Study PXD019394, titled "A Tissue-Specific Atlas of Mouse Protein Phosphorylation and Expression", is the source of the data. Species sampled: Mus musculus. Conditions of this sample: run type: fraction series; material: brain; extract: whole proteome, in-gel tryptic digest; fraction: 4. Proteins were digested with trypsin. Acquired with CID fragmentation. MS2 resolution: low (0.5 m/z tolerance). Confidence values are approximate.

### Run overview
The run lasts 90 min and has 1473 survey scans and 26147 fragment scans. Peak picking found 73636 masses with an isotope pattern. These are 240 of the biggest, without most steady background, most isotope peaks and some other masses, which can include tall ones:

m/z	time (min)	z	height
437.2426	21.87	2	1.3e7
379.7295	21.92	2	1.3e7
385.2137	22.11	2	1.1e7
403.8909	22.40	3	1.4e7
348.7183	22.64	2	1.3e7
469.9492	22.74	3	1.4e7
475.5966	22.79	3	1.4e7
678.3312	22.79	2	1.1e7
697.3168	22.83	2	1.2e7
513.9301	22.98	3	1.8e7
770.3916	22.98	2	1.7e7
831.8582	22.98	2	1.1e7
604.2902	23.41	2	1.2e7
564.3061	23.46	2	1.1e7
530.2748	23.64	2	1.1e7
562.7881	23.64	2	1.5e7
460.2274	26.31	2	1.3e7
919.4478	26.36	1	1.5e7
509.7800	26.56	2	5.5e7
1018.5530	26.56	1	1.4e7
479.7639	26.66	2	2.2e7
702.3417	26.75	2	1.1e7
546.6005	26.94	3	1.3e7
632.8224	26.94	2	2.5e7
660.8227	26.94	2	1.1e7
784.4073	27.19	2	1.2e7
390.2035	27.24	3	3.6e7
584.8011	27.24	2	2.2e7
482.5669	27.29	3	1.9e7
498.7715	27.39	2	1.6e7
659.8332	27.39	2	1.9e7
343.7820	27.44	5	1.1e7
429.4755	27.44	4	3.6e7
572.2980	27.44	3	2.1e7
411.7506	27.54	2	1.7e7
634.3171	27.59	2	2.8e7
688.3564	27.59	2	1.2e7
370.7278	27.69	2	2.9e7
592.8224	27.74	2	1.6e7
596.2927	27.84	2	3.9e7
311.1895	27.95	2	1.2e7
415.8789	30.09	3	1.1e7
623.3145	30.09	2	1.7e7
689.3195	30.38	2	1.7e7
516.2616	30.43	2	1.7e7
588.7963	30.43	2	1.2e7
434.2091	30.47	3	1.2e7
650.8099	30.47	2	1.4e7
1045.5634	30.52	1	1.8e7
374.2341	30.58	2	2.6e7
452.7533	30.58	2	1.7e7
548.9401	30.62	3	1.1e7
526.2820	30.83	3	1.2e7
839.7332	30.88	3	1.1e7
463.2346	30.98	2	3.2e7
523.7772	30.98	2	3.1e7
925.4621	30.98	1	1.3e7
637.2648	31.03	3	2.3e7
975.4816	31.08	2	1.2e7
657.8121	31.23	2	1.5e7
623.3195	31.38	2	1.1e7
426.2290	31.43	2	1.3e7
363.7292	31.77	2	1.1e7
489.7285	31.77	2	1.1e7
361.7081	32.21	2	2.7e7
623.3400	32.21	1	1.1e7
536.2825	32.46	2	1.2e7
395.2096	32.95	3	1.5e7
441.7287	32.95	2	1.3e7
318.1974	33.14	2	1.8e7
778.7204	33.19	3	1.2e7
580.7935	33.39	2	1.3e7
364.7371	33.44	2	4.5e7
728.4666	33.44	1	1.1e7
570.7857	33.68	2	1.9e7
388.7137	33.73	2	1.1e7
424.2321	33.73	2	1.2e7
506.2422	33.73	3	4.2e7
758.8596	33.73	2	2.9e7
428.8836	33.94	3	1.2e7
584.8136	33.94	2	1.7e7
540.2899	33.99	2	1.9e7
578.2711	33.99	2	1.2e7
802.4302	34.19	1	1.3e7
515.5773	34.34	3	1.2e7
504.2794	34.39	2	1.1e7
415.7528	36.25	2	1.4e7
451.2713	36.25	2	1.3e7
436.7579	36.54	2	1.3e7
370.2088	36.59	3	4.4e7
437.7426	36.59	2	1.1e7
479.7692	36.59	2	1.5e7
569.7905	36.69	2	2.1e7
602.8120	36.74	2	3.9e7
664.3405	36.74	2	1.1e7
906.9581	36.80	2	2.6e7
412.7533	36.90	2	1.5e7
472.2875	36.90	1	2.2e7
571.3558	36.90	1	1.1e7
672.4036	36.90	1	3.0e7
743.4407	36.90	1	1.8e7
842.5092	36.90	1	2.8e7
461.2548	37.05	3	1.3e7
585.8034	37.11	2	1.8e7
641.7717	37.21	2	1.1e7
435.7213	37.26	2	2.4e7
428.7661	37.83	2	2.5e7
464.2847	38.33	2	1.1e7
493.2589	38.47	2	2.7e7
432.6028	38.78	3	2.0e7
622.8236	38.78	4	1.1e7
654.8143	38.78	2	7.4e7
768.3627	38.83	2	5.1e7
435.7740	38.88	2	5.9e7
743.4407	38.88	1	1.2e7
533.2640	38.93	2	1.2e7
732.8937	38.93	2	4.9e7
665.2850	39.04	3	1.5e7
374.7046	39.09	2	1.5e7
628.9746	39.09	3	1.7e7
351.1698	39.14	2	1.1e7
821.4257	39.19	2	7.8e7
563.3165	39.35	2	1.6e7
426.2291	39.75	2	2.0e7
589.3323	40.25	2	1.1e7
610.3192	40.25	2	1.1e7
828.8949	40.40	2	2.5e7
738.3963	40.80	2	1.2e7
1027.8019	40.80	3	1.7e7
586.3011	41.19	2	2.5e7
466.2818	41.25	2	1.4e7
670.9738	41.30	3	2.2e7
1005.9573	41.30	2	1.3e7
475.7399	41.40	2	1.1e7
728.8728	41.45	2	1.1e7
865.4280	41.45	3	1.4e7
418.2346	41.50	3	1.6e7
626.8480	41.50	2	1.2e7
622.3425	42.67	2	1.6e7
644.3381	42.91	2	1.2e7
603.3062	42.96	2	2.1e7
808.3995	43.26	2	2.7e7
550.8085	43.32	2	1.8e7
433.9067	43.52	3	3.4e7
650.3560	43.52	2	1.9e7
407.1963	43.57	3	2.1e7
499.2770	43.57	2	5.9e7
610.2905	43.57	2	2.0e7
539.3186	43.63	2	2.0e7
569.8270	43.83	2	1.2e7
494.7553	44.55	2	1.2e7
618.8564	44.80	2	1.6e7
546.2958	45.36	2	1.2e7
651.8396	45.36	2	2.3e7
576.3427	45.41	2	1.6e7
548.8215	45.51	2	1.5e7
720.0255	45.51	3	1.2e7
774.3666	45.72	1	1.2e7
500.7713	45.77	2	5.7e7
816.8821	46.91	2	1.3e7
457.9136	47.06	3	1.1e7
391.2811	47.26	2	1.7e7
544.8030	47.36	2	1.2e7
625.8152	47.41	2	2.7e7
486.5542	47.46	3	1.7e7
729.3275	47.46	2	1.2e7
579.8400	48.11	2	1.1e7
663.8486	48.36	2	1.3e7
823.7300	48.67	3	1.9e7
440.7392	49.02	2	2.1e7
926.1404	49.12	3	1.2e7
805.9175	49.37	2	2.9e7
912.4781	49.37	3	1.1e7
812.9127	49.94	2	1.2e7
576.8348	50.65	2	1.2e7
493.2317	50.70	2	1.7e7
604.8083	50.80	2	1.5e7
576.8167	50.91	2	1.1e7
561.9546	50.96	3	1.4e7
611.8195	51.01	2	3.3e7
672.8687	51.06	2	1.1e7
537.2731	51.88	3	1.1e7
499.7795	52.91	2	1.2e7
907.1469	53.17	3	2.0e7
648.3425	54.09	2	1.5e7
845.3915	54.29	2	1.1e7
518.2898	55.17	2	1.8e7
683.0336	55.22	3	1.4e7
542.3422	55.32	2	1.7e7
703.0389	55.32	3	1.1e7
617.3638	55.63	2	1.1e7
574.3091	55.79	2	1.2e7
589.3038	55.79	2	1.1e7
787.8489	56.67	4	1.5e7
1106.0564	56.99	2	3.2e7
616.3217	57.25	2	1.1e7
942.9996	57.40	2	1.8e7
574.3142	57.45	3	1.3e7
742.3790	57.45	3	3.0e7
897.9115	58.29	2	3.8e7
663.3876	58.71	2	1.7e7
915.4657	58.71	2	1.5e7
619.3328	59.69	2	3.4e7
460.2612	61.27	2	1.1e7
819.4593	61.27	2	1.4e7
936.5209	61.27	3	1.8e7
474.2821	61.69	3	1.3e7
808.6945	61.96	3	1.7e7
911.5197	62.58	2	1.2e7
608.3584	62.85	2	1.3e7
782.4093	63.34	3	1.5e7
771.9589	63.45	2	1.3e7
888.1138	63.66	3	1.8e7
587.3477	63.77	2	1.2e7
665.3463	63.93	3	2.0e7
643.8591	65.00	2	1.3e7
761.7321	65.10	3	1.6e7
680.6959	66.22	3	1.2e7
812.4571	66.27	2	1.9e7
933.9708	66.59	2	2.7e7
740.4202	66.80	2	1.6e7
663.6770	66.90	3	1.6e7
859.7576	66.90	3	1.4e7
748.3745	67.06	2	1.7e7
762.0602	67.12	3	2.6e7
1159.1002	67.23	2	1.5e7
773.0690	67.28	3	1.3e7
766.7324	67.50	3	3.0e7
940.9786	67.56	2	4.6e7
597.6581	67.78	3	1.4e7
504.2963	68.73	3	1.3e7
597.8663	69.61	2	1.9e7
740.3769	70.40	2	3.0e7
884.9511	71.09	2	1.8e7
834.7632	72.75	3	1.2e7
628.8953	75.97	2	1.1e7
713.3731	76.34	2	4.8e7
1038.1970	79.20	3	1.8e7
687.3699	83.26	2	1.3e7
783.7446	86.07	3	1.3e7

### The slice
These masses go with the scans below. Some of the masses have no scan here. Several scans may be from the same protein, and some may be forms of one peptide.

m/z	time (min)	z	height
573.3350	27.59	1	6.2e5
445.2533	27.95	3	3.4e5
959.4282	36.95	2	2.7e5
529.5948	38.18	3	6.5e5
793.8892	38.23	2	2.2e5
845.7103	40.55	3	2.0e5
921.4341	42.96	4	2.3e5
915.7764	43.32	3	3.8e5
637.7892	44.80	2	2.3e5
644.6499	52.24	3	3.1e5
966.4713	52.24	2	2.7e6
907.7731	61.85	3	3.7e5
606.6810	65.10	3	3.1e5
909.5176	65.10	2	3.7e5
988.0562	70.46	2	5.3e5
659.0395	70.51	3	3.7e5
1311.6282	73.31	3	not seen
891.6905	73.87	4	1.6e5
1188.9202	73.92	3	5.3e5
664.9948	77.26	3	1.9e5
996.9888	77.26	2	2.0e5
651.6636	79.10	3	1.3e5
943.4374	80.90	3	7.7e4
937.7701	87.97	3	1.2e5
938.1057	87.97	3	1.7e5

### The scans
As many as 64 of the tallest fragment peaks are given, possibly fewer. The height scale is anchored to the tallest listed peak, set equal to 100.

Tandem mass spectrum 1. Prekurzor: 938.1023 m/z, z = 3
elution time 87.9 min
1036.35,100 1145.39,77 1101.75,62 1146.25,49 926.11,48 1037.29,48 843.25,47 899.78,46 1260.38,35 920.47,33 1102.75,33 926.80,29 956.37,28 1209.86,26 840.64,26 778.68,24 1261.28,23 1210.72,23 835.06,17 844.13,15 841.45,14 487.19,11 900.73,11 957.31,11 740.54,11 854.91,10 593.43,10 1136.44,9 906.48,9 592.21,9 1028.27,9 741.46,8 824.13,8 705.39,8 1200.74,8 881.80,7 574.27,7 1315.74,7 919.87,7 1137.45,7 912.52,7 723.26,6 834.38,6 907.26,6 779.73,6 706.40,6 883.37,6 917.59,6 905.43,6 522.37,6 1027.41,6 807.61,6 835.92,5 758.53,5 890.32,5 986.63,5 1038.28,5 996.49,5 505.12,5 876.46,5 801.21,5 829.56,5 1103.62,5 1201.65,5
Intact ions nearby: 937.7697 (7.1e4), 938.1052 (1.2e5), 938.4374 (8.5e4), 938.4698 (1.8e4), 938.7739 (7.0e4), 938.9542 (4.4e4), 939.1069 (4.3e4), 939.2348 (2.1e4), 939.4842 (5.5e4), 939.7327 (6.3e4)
Call: EYTESMC(cam)LLEN(deam)ELEAQLGEFHLR (uncertain, 40%) / EYTESMC(cam)LLENELEAQ(deam)LGEFHLR (outside chance, 35%) / EYTESMC(cam)LLENELEAQLGEFHLR at M+1 (outside chance, 10%) / something else (outside chance, 15%)
Source protein: Rho family-interacting cell polarization regulator 1 (Ripor1, Q68FE6)
Fragment assignments (top candidate): 505.12: b4-H2O | 592.21: b5-H2O | 723.26: b6-H2O | 758.53: y6 | 843.25: y14^2+ | 883.37: b7-H2O | 899.78: y15^2+ | 956.37: y16^2+ | 1028.27: b17^2+ or y17-NH3^2+ | 1036.35: y17^2+ | 1101.75: y18^2+ | 1145.39: y19^2+ | 1260.38: y21^2+

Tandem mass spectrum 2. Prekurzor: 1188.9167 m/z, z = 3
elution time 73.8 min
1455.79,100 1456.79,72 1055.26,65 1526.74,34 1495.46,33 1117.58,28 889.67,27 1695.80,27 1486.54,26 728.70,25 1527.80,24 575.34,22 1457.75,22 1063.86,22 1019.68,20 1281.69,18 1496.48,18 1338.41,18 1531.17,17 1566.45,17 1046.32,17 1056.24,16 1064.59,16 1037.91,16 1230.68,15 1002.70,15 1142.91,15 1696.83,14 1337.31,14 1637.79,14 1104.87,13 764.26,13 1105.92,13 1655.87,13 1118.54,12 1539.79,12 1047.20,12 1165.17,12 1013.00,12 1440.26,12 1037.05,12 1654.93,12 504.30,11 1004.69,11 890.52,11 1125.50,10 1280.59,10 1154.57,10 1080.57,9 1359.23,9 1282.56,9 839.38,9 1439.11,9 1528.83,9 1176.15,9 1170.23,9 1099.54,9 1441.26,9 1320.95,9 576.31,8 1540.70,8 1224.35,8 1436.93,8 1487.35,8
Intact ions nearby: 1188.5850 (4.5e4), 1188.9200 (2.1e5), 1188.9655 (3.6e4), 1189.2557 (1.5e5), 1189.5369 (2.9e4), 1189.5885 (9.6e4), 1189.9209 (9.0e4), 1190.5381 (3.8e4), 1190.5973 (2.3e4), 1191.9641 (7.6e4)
Call: YAGEFEHVFEASTAGVTLQAPQLDINTVAAGGGSR at M+1 (uncertain, 60%) / YAGEFEHVFEASTAGVTLQAPQ(deam)LDINTVAAGGGSR (outside chance, 20%) / something else (outside chance, 20%)
Source protein: 5-oxoprolinase (Oplah, Q8K010), if the peptide is right
Fragment assignments (top candidate): 504.30: y6 | 575.34: y7 | 576.31: y7 isotope | 1002.70: y11 | 1013.00: y21^2+ | 1019.68: b19^2+ | 1055.26: b20^2+ | 1080.57: b9 | 1099.54: y12-H2O or y23^2+ | 1117.58: y12 | 1118.54: y12 isotope | 1142.91: y24^2+ | 1224.35: b23^2+ | 1230.68: y13 | 1280.59: b11 | 1281.69: b24^2+ | 1338.41: b25^2+ | 1436.93: b27-H2O^2+ | 1455.79: y15 | 1456.79: y15 isotope | 1495.46: b28^2+ | 1526.74: y16 | 1527.80: y16 isotope | 1539.79: b14 | 1540.70: b14 isotope | 1566.45: b30^2+ | 1654.93: y17 | 1655.87: y17 isotope | 1695.80: b16 | 1696.83: b16 isotope

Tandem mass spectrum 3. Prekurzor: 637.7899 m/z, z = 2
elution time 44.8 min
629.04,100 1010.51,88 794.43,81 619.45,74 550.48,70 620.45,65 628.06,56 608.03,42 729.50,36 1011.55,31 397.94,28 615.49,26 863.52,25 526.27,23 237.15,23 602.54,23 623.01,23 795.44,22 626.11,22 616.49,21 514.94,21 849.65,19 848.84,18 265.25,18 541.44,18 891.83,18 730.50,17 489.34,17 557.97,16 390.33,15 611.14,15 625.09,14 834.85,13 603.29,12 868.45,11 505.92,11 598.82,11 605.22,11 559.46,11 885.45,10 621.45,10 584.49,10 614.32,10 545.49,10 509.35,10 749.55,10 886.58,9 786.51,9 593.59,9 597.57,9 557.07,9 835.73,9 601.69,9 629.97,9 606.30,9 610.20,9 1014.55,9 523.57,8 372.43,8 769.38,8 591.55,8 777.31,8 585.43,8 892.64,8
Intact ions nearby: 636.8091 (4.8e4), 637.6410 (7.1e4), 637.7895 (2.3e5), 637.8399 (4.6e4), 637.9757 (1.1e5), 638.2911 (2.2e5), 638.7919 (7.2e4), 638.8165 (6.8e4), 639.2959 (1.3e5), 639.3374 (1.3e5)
Call: TYFNEMVENK (secure, 99%)
Source protein: Mast/stem cell growth factor receptor Kit (Kit, P05532)
Fragment assignments: 237.15: a2 | 265.25: b2 | 390.33: y3 | 489.34: y4 | 505.92: y8^2+ | 509.35: b4-NH3 | 526.27: b4 | 620.45: y5 | 621.45: y5 isotope | 629.04: p-H2O^2+ | 749.55: y6 | 769.38: b6-NH3 | 786.51: b6 | 863.52: y7 | 868.45: b7-NH3 | 885.45: b7 | 1010.51: y8 | 1011.55: y8 isotope | 1014.55: b8

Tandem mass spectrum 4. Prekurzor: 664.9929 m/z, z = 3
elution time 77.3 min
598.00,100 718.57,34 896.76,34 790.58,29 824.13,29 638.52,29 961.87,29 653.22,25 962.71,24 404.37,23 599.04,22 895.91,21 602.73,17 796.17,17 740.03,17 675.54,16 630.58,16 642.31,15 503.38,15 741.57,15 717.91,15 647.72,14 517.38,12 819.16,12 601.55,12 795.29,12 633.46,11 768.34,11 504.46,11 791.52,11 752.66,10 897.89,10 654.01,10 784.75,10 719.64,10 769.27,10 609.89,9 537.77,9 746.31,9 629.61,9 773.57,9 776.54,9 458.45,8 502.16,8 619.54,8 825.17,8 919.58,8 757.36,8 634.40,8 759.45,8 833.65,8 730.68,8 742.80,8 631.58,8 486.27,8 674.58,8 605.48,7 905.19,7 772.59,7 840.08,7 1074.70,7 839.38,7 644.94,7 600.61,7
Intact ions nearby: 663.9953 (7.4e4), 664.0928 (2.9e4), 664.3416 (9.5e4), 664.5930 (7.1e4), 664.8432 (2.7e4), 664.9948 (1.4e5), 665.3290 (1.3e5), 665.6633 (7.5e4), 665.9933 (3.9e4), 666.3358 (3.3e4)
Call: ALLC(cam)FLDQLEDGDVQTR (secure, 99%)
Source protein: Rho family-interacting cell polarization regulator 1 (Ripor1, Q68FE6)
Fragment assignments: 404.37: y3 | 458.45: b4 | 486.27: y4-NH3 | 503.38: y4 | 600.61: y5-H2O | 602.73: b10^2+ | 605.48: b5 | 638.52: y11^2+ | 675.54: y6 | 718.57: b6 | 719.64: b6 isotope | 746.31: b13^2+ | 772.59: y7-H2O | 790.58: y7 | 791.52: y7 isotope | 833.65: b7 | 905.19: y15^2+ | 919.58: y8 | 961.87: y16^2+ | 1074.70: b9

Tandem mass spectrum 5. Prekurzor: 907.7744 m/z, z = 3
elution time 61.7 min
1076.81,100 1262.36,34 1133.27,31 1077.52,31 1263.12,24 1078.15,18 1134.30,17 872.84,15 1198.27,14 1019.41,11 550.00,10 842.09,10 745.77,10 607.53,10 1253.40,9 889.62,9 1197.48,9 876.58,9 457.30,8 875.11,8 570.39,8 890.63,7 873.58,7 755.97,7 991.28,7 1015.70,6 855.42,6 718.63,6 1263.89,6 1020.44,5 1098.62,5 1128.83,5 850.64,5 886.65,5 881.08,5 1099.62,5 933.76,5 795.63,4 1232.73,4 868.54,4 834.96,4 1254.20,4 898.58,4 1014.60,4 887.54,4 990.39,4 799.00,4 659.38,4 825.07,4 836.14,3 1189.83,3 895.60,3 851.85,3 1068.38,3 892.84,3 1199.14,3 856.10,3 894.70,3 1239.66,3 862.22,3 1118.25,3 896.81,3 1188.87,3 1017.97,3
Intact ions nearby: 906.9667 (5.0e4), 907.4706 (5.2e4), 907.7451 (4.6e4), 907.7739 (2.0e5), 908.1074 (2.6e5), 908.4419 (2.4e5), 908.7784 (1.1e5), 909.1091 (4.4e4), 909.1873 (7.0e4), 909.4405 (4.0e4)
Call: VVEEIN(deam)GNNYVYIDPTQLPYDHK (outside chance, 30%) / VVEEINGNN(deam)YVYIDPTQLPYDHK (outside chance, 25%) / VVEEINGNNYVYIDPTQ(deam)LPYDHK (outside chance, 20%) / VVEEINGN(deam)NYVYIDPTQLPYDHK (outside chance, 10%)
Source protein: Mast/stem cell growth factor receptor Kit (Kit, P05532)
Fragment assignments (top candidate): 457.30: b4 | 550.00: y9^2+ | 570.39: b5 | 607.53: y10^2+ | 659.38: y5 | 745.77: y12^2+ or b13-H2O^2+ | 842.09: y21^3+ | 875.11: y22^3+ | 876.58: y14^2+ | 1019.41: y17^2+ | 1076.81: y18^2+ | 1098.62: y9 | 1099.62: y9 isotope | 1133.27: y19^2+ | 1197.48: y20^2+ | 1232.73: b11 | 1253.40: y21-H2O^2+ | 1262.36: y21^2+

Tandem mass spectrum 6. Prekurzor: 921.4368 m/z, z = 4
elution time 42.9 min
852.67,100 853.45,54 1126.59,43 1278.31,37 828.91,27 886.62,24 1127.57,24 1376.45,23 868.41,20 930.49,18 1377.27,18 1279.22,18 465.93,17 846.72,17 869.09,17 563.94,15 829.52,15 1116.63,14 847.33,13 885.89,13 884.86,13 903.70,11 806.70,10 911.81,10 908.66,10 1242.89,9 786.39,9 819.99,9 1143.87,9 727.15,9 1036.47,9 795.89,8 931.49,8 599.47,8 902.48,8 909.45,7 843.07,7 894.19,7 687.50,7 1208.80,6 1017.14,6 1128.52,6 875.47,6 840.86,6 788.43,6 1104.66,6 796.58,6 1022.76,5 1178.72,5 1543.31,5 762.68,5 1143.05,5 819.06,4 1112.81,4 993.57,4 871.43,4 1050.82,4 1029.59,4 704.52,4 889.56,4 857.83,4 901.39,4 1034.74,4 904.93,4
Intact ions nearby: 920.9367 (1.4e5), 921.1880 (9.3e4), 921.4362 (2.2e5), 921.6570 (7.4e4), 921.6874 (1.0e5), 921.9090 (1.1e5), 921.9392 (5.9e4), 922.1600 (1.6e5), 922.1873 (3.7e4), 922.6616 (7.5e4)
Call: SPSSSPSSSAPEPQHSEHNLAAVAQAPVPEATGGAGDR at M+2 (favoured, 80%) / something else (outside chance, 20%)
Source protein: Rho family-interacting cell polarization regulator 1 (Ripor1, Q68FE6), if the peptide is right
Fragment assignments: 465.93: y10^2+ | 563.94: y12^2+ | 599.47: y13^2+ | 704.52: y8 | 786.39: b9-H2O or b24^3+ | 847.33: a10 | 852.67: b26^3+ | 875.47: b10 | 884.86: b27^3+ | 930.49: y10 | 931.49: y10 isotope | 1022.76: b20^2+ | 1029.59: y11 | 1126.59: y12 | 1127.57: y12 isotope | 1143.05: b23^2+ | 1242.89: b25^2+ | 1278.31: b26^2+ | 1376.45: b28^2+

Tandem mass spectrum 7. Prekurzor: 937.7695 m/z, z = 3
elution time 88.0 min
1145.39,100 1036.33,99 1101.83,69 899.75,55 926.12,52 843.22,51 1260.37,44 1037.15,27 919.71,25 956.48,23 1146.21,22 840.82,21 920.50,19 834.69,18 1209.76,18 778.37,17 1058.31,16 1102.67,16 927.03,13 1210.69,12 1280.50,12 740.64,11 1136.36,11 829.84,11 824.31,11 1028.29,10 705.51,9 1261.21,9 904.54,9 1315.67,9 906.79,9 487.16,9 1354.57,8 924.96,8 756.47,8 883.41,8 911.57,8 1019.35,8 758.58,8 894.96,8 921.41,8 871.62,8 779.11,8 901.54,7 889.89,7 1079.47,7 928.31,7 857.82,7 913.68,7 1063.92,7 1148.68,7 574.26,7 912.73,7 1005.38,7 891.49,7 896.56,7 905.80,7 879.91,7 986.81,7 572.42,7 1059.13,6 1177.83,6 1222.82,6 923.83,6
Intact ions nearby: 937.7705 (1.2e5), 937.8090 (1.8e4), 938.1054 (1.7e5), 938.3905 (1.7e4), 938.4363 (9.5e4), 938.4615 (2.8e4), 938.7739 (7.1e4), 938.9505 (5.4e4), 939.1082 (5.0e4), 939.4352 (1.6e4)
Call: EYTESMC(cam)LLENELEAQLGEFHLR (secure, 99%)
Source protein: Rho family-interacting cell polarization regulator 1 (Ripor1, Q68FE6)
Fragment assignments: 572.42: y4 | 758.58: y6 | 778.37: y13^2+ | 843.22: y14^2+ | 883.41: b7-H2O | 894.96: y22^3+ | 899.75: y15^2+ | 906.79: b15^2+ | 956.48: y16^2+ | 1036.33: y17^2+ | 1101.83: y18^2+ | 1145.39: y19^2+ | 1209.76: y20^2+ | 1260.37: y21^2+

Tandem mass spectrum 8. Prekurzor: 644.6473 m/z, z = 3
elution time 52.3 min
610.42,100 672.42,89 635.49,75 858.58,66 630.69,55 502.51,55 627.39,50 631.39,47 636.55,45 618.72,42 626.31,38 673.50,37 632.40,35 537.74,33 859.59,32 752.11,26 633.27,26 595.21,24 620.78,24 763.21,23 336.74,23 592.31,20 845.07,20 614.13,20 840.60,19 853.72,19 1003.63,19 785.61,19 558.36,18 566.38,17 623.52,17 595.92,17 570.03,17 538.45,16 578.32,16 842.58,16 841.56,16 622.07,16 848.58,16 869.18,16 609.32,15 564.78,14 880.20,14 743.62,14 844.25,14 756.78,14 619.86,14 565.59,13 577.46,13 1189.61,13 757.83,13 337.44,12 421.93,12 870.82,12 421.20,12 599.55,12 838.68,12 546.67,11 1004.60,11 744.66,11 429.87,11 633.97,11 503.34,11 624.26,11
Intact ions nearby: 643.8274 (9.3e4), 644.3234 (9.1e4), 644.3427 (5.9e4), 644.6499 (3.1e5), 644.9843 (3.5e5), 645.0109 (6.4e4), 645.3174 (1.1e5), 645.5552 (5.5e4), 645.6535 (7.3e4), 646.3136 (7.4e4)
Call: LLSEDPANYADAPTEGIR (probable, 90%)
Source protein: 5-oxoprolinase (Oplah, Q8K010)
Fragment assignments: 429.87: y8^2+ | 502.51: b9^2+ | 537.74: b10^2+ | 558.36: b5 | 622.07: b12-H2O^2+ | 630.69: b12^2+ or y12-H2O^2+ | 672.42: y6 | 673.50: y6 isotope | 743.62: y7 | 785.61: b15-H2O^2+ | 840.60: b8 | 853.72: y16^2+ | 858.58: y8 | 859.59: y8 isotope | 1003.63: b9 | 1004.60: b9 isotope | 1189.61: b11

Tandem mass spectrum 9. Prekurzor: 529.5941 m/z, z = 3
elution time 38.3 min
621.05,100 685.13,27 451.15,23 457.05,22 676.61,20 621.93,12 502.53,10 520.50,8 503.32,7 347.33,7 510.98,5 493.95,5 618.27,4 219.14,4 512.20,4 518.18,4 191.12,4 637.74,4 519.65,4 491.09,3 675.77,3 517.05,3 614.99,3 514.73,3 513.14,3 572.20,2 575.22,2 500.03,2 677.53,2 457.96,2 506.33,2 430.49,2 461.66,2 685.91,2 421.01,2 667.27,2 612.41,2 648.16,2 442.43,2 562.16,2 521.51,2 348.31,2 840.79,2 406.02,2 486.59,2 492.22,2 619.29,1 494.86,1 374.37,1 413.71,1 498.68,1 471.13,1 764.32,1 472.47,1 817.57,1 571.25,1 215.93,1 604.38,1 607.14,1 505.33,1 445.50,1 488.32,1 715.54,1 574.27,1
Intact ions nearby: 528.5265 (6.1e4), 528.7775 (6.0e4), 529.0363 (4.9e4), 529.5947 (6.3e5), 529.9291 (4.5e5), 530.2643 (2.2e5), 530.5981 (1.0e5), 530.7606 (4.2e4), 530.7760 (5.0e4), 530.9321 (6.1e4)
Call: AFQPYGLHGGEPGTR (secure, 98%)
Source protein: 5-oxoprolinase (Oplah, Q8K010)
Fragment assignments: 191.12: a2 | 219.14: b2 | 347.33: b3 | 451.15: y13-H2O^3+ | 457.05: y13^3+ | 491.09: y10^2+ | 514.73: b10^2+ | 572.20: y11^2+ | 621.05: y12^2+ | 685.13: y13^2+

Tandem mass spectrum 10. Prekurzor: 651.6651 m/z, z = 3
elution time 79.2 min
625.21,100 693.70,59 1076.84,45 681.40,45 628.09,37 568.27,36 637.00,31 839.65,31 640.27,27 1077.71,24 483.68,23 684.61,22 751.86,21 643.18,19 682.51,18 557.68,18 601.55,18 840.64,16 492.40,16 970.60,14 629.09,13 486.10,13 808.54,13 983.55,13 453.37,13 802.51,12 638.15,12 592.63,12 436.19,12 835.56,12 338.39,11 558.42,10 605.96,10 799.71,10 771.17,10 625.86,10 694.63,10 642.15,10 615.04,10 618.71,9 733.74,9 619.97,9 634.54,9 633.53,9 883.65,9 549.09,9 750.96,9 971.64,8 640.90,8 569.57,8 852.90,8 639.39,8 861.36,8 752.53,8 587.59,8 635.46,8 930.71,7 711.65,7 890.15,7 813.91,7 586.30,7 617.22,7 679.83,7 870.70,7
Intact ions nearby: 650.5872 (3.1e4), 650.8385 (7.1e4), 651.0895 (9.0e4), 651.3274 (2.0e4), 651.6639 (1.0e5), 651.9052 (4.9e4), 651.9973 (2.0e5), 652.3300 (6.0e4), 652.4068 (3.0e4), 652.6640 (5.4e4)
Call: RLEEALGTLMSALDDYR (secure, 99%)
Source protein: Rho family-interacting cell polarization regulator 1 (Ripor1, Q68FE6)
Fragment assignments: 338.39: y2 | 436.19: b8^2+ or y3-NH3 | 453.37: y3 | 486.10: y8^2+ | 492.40: b9^2+ | 549.09: b10-H2O^2+ | 568.27: y4 | 601.55: b11^2+ | 628.09: b12-H2O^2+ | 637.00: b12^2+ | 681.40: y5 | 682.51: y5 isotope | 693.70: b13^2+ | 750.96: b14^2+ | 808.54: b15^2+ | 839.65: y7 | 840.64: y7 isotope | 870.70: b8 | 970.60: y8 | 971.64: y8 isotope | 983.55: b9

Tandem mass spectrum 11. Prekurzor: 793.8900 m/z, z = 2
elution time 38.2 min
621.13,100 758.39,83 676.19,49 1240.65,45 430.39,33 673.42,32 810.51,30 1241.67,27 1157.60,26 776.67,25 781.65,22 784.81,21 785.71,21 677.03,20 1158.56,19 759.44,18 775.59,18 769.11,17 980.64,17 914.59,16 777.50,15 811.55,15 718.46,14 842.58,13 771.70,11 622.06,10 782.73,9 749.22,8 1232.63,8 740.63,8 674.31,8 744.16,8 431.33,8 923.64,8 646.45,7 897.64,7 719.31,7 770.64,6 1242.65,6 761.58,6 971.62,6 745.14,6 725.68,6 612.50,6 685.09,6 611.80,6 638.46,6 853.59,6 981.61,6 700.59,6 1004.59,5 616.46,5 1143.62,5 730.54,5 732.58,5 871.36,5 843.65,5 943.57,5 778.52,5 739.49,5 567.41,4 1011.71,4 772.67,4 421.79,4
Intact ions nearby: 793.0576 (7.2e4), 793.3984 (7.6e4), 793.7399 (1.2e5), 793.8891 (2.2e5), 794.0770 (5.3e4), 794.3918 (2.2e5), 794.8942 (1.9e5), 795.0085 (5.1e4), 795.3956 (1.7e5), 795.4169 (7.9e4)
Call: AFQPYGLHGGEPGTR (secure, 99%)
Source protein: 5-oxoprolinase (Oplah, Q8K010)
Fragment assignments: 430.39: y4 | 431.33: y4 isotope | 616.46: y6 | 621.13: y12^2+ | 646.45: b6-H2O | 673.42: y7 | 674.31: y7 isotope | 685.09: y13^2+ | 758.39: y14^2+ | 777.50: b7 | 778.52: b7 isotope | 784.81: p-H2O^2+ | 810.51: y8 | 811.55: y8 isotope | 914.59: b8 | 923.64: y9 | 943.57: a9 | 971.62: b9 | 980.64: y10 | 981.61: y10 isotope | 1143.62: y11 | 1157.60: b11 | 1158.56: b11 isotope | 1240.65: y12 | 1241.67: y12 isotope

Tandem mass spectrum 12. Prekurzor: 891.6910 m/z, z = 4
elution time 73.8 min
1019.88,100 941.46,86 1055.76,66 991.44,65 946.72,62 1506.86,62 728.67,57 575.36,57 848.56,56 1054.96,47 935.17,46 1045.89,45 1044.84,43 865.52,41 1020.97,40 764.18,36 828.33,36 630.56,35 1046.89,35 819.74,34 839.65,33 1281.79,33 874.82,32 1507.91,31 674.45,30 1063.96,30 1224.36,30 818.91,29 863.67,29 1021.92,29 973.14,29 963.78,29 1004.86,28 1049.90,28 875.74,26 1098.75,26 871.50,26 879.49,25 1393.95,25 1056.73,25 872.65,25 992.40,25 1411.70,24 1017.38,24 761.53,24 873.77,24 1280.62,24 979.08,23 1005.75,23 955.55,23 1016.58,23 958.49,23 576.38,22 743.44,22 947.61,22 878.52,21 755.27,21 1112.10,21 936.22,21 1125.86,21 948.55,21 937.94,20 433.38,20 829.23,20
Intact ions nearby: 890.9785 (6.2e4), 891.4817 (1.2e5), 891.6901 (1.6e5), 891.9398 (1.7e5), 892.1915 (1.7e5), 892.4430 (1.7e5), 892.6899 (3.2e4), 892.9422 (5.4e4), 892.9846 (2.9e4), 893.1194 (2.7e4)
Call: YAGEFEHVFEASTAGVTLQAPQLDINTVAAGGGSR (probable, 90%)
Source protein: 5-oxoprolinase (Oplah, Q8K010)
Fragment assignments: 433.38: y5 | 575.36: y7 | 576.38: y7 isotope | 674.45: y8 | 728.67: y15^2+ | 764.18: y16^2+ | 828.33: y17^2+ | 848.56: b16^2+ | 871.50: y10-H2O | 935.17: y19^2+ | 955.55: b18^2+ | 1019.88: b19^2+ | 1054.96: b20^2+ | 1224.36: b23^2+ | 1280.62: b11 | 1281.79: b24^2+

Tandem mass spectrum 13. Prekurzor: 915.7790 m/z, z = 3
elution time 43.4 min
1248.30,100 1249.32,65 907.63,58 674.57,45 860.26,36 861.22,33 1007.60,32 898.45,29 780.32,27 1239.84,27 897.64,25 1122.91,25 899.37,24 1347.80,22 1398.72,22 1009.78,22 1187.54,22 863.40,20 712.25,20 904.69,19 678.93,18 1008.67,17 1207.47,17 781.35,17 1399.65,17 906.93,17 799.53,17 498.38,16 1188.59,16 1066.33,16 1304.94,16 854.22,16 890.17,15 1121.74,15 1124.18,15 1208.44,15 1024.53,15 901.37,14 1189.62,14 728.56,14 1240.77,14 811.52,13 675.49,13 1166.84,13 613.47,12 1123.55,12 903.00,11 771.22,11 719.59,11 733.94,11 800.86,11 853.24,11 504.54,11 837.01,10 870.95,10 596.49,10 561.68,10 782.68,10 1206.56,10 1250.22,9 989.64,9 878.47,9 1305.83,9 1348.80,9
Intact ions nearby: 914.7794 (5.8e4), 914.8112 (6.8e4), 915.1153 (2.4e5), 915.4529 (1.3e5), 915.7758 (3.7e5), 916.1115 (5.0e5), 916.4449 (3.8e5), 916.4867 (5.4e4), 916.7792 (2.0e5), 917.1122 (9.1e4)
Call: HIYSNLANC(cam)NPNPENPVVVDHSVR (secure, 99%)
Source protein: Mast/stem cell growth factor receptor Kit (Kit, P05532)
Fragment assignments: 498.38: y4 | 504.54: y9^2+ | 613.47: y5 | 674.57: y12^2+ | 712.25: y6 | 728.56: b6 | 780.32: y14^2+ | 799.53: b7 | 811.52: y7 | 837.01: y15^2+ | 1007.60: y9 | 1008.67: y9 isotope | 1009.78: y18^2+ | 1066.33: y19^2+ | 1121.74: y10 | 1166.84: y21^2+ | 1187.54: b10 | 1188.59: b10 isotope | 1248.30: y22^2+ | 1304.94: y23^2+ | 1347.80: y12 | 1348.80: y12 isotope | 1398.72: b12 | 1399.65: b12 isotope

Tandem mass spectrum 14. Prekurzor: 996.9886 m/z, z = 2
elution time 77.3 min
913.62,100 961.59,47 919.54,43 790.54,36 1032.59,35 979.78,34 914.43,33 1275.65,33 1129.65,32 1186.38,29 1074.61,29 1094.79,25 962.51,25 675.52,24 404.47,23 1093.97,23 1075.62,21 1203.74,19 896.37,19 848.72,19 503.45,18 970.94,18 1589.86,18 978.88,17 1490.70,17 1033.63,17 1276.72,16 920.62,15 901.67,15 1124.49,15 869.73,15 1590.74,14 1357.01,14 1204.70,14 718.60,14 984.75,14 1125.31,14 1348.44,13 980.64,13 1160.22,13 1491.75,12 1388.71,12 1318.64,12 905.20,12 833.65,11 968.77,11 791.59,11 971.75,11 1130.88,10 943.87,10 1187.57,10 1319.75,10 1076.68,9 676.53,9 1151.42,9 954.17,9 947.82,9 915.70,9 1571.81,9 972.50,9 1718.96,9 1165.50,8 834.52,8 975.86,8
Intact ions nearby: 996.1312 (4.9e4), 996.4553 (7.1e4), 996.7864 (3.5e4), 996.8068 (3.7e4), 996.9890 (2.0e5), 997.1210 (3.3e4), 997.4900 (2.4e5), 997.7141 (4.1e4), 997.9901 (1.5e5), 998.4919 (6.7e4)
The same neutral mass as scan 4, at another charge and at about the same time. The peaks in common include scan 4's b7, b9, y3, y4, y6, y7, y8 and y15^2+.
Call: ALLC(cam)FLDQLEDGDVQTR (secure, 99%)
Source protein: Rho family-interacting cell polarization regulator 1 (Ripor1, Q68FE6)
Fragment assignments: 404.47: y3 | 503.45: y4 | 675.52: y6 | 676.53: y6 isotope | 718.60: b6 | 790.54: y7 | 791.59: y7 isotope | 833.65: b7 | 848.72: y14^2+ | 905.20: y15^2+ | 919.54: y8 | 920.62: y8 isotope | 961.59: b8 | 962.51: b8 isotope | 1032.59: y9 | 1033.63: y9 isotope | 1074.61: b9 | 1075.62: b9 isotope | 1203.74: b10 | 1204.70: b10 isotope | 1275.65: y11 | 1276.72: y11 isotope | 1318.64: b11 | 1319.75: b11 isotope | 1388.71: y12 | 1490.70: b13 | 1491.75: b13 isotope | 1571.81: b14-H2O | 1589.86: b14 | 1590.74: b14 isotope

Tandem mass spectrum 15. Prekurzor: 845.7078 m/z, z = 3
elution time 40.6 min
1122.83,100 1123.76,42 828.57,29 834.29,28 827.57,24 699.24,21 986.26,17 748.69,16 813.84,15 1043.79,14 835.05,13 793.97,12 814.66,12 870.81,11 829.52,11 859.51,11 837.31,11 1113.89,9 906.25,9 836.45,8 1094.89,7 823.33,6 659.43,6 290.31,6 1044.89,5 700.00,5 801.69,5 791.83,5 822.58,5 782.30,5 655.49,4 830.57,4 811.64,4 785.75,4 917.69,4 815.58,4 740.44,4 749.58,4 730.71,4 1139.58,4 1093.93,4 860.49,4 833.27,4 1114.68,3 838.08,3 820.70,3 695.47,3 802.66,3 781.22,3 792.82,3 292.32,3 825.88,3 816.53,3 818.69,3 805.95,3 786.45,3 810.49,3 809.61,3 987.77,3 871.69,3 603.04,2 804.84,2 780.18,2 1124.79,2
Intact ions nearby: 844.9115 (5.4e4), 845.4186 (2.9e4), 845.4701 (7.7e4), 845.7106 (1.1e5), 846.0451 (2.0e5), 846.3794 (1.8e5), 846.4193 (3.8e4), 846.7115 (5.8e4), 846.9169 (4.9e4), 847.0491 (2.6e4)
Call: YQGTDC(cam)ALMVSANQHPATAC(cam)SPR (secure, 99%)
Source protein: a variant or close relative of 5-oxoprolinase (Oplah, Q8K010)
Fragment assignments: 292.32: b2 | 655.49: y12^2+ | 699.24: y13^2+ | 748.69: y14^2+ or y21^3+ | 813.84: y15^2+ | 859.51: y8 | 860.49: y8 isotope | 870.81: y16^2+ | 906.25: y17^2+ | 986.26: y18^2+ | 1043.79: y19^2+ | 1122.83: y21^2+ | 1139.58: b10

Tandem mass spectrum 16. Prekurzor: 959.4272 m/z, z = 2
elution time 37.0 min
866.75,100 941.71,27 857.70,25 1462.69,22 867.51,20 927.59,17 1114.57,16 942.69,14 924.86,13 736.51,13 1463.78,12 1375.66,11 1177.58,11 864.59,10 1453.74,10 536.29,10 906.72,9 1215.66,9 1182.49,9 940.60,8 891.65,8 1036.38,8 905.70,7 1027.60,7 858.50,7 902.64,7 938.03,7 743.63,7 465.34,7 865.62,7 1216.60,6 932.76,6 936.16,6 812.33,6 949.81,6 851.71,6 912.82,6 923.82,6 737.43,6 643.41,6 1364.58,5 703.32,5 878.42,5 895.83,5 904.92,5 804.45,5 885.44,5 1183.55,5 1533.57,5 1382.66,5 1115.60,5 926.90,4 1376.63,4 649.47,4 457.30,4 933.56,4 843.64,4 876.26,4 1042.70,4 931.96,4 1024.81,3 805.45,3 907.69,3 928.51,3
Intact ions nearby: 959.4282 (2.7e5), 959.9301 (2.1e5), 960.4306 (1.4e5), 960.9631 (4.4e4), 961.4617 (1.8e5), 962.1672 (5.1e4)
Call: ADPTASC(cam)TSYQSLASSGSK (secure, 99%)
Source protein: Rho family-interacting cell polarization regulator 1 (Ripor1, Q68FE6)
Fragment assignments: 465.34: y5 | 536.29: y6 | 649.47: y7 | 703.32: b7 | 736.51: y8 | 737.43: y8 isotope | 804.45: b8 | 805.45: b8 isotope | 857.70: y17-H2O^2+ | 864.59: y9 | 865.62: y9 isotope | 866.75: y17^2+ | 1027.60: y10 | 1114.57: y11 | 1115.60: y11 isotope | 1182.49: b11 | 1183.55: b11 isotope | 1215.66: y12 | 1216.60: y12 isotope | 1364.58: b13-H2O | 1375.66: y13 | 1376.63: y13 isotope | 1382.66: b13 | 1453.74: b14 | 1462.69: y14 | 1463.78: y14 isotope

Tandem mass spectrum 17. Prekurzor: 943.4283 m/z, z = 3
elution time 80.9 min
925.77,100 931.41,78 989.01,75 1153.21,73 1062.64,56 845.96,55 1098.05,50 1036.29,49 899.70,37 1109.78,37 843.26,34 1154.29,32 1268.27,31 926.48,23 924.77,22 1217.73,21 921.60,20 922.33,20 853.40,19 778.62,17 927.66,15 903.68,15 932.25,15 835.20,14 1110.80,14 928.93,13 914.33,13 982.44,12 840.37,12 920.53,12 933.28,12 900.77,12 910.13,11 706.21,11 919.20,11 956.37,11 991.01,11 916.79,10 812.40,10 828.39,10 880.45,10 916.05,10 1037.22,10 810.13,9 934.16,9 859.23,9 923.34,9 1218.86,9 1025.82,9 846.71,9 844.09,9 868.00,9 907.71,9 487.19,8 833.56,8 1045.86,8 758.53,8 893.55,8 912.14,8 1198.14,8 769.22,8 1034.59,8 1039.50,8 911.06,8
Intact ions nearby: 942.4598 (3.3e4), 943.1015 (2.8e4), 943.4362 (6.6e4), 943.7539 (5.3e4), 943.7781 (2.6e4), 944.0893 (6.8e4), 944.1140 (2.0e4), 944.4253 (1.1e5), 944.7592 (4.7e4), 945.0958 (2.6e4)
Call: EYTESM(ox)C(cam)LLEN(deam)ELEAQLGEFHLR (uncertain, 45%) / EYTESM(ox)C(cam)LLENELEAQLGEFHLR at M+1 (outside chance, 20%) / EYTESM(ox)C(cam)LLENELEAQ(deam)LGEFHLR (outside chance, 15%) / something else (outside chance, 20%)
Source protein: Rho family-interacting cell polarization regulator 1 (Ripor1, Q68FE6)
Fragment assignments (top candidate): 758.53: y6 | 843.26: y14^2+ | 853.40: y7-H2O | 899.70: y15^2+ | 956.37: y16^2+ | 1036.29: b17^2+ or y17^2+ | 1109.78: y18^2+

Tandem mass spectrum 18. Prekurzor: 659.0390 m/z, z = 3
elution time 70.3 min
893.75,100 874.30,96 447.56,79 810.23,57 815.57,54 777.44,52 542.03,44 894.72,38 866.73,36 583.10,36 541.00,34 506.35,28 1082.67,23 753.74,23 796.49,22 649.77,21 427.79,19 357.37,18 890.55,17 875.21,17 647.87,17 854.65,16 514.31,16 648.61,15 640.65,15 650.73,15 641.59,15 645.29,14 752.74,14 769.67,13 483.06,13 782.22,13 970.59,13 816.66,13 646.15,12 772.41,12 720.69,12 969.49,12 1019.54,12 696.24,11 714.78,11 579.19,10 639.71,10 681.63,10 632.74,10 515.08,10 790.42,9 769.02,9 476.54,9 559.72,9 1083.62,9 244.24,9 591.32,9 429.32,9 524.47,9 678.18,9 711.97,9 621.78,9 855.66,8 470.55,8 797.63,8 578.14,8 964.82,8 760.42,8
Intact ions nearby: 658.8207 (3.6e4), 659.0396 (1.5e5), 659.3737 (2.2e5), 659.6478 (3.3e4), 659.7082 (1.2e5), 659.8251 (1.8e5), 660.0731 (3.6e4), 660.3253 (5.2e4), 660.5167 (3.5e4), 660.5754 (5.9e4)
Call: DIPLNQGC(cam)LAPVQVIIPK (secure, 99%)
Source protein: 5-oxoprolinase (Oplah, Q8K010)
Fragment assignments: 244.24: y2 | 357.37: y3 | 447.56: y8^2+ | 470.55: y4 | 483.06: y9^2+ | 506.35: b9^2+ | 542.03: b10^2+ | 647.87: y12^2+ | 681.63: b6 | 711.97: y13^2+ | 753.74: b14^2+ | 769.02: y14^2+ | 796.49: y7 | 797.63: y7 isotope | 810.23: b15^2+ | 866.73: b16^2+ | 874.30: y16^2+ | 893.75: y8 | 894.72: y8 isotope | 964.82: y9 | 1082.67: b10 | 1083.62: b10 isotope

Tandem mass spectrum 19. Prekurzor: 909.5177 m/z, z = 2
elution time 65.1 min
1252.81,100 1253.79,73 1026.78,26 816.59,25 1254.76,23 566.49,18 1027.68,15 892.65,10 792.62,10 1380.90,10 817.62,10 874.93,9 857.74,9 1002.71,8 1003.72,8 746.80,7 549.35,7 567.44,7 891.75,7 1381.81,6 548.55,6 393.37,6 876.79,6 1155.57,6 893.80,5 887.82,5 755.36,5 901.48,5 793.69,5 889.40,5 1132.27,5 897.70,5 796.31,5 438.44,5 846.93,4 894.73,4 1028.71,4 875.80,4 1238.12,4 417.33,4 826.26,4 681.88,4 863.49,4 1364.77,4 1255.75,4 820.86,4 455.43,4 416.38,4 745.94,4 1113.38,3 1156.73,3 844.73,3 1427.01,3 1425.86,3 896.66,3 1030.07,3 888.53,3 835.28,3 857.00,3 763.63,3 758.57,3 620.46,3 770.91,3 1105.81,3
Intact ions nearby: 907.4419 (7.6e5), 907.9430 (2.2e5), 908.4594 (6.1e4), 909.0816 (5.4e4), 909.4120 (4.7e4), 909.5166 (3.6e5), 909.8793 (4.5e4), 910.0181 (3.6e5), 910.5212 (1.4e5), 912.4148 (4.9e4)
Call: PLVQQPEPLPVQVAFR (secure, 99%)
Source protein: Rho family-interacting cell polarization regulator 1 (Ripor1, Q68FE6)
Fragment assignments: 393.37: y3 | 438.44: b4 | 548.55: b5-H2O | 549.35: b5-NH3 | 566.49: b5 | 567.44: b5 isotope | 620.46: y5 | 792.62: b7 | 793.69: b7 isotope | 816.59: y7 | 817.62: y7 isotope | 1002.71: b9 | 1026.78: y9 | 1027.68: y9 isotope | 1252.81: y11 | 1253.79: y11 isotope | 1380.90: y12 | 1381.81: y12 isotope | 1425.86: b13 | 1427.01: b13 isotope

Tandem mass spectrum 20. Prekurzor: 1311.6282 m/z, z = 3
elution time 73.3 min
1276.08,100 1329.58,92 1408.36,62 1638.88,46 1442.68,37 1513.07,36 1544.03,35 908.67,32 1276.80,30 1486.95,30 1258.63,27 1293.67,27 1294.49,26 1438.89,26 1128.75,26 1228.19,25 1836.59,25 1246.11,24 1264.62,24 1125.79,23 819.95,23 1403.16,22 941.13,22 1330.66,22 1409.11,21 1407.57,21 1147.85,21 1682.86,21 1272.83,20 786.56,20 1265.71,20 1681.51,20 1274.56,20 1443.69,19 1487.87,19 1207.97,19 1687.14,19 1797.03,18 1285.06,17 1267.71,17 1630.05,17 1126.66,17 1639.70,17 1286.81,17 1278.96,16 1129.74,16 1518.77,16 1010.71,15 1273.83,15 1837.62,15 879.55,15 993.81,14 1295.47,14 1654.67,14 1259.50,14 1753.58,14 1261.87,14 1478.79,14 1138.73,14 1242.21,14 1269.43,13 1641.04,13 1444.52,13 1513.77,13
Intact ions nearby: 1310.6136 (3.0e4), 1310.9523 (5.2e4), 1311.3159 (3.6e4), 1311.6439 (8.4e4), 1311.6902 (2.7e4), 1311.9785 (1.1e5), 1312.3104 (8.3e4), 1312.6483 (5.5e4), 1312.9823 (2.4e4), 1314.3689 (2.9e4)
Call: AVLSGPAGGVVGYSTTTYQ(deam)LEGGQPVIGFDMGGTSTDVSR (uncertain, 50%) / AVLSGPAGGVVGYSTTTYQLEGGQ(deam)PVIGFDMGGTSTDVSR (outside chance, 35%) / something else (outside chance, 15%)
Source protein: 5-oxoprolinase (Oplah, Q8K010)
Fragment assignments (top candidate): 819.95: y16^2+ | 879.55: y9 | 908.67: b11 | 941.13: y19^2+ | 1010.71: y10 | 1128.75: b13 | 1129.74: b13 isotope | 1246.11: b26^2+ | 1258.63: y24^2+ | 1272.83: y12 | 1273.83: y12 isotope | 1329.58: y13 | 1330.66: y13 isotope | 1403.16: y27^2+ | 1442.68: y14 | 1443.69: y14 isotope | 1513.07: y29^2+ | 1518.77: b17 or b31-H2O^2+ | 1638.88: y16 | 1639.70: y16 isotope | 1641.04: y32^2+ | 1753.58: y35^2+ | 1836.59: b38^2+

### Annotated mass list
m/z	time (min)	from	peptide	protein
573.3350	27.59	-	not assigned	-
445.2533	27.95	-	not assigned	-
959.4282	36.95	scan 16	ADPTASC(cam)TSYQSLASSGSK	Ripor1
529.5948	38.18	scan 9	AFQPYGLHGGEPGTR	Oplah
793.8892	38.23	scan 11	AFQPYGLHGGEPGTR	Oplah
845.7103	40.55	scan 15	YQGTDC(cam)ALMVSANQHPATAC(cam)SPR	a variant or close relative of Oplah
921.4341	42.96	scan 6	SPSSSPSSSAPEPQHSEHNLAAVAQAPVPEATGGAGDR at M+2 (uncertain)	Ripor1, if the peptide is right
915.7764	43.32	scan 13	HIYSNLANC(cam)NPNPENPVVVDHSVR	Kit
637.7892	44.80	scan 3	TYFNEMVENK	Kit
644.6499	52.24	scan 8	LLSEDPANYADAPTEGIR	Oplah
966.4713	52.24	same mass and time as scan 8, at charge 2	LLSEDPANYADAPTEGIR	Oplah
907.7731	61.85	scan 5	VVEEIN(deam)GNNYVYIDPTQLPYDHK (site uncertain)	Kit
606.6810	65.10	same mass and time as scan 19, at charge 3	PLVQQPEPLPVQVAFR	Ripor1
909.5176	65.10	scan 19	PLVQQPEPLPVQVAFR	Ripor1
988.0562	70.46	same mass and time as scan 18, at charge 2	DIPLNQGC(cam)LAPVQVIIPK	Oplah
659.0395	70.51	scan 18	DIPLNQGC(cam)LAPVQVIIPK	Oplah
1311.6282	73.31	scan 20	AVLSGPAGGVVGYSTTTYQ(deam)LEGGQPVIGFDMGGTSTDVSR (site uncertain)	Oplah
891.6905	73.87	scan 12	YAGEFEHVFEASTAGVTLQAPQLDINTVAAGGGSR	Oplah
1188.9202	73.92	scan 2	YAGEFEHVFEASTAGVTLQAPQLDINTVAAGGGSR at M+1 (uncertain)	Oplah, if the peptide is right
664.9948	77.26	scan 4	ALLC(cam)FLDQLEDGDVQTR	Ripor1
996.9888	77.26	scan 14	ALLC(cam)FLDQLEDGDVQTR	Ripor1
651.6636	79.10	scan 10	RLEEALGTLMSALDDYR	Ripor1
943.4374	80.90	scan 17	EYTESM(ox)C(cam)LLEN(deam)ELEAQLGEFHLR (modification uncertain)	Ripor1
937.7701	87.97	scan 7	EYTESMC(cam)LLENELEAQLGEFHLR	Ripor1
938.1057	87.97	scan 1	EYTESMC(cam)LLEN(deam)ELEAQLGEFHLR (modification uncertain)	Ripor1

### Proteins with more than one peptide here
- Scans 1, 4, 7, 10, 14, 16, 17 and 19: 5 peptides of Rho family-interacting cell polarization regulator 1 (Ripor1, Q68FE6). These scans cover residues 186-208, 401-416, 721-739, 793-809 and 1134-1150 of its 1223 residues. Scan 6 may belong here too.
- Scans 3, 5 and 13: 3 peptides of Mast/stem cell growth factor receptor Kit (Kit, P05532). These scans cover residues 70-79, 562-584 and 936-959 of its 979 residues.
- Scans 8, 9, 11, 12, 15, 18 and 20: 6 peptides of 5-oxoprolinase (Oplah, Q8K010) or of its close relatives. Scan 2 may belong here too.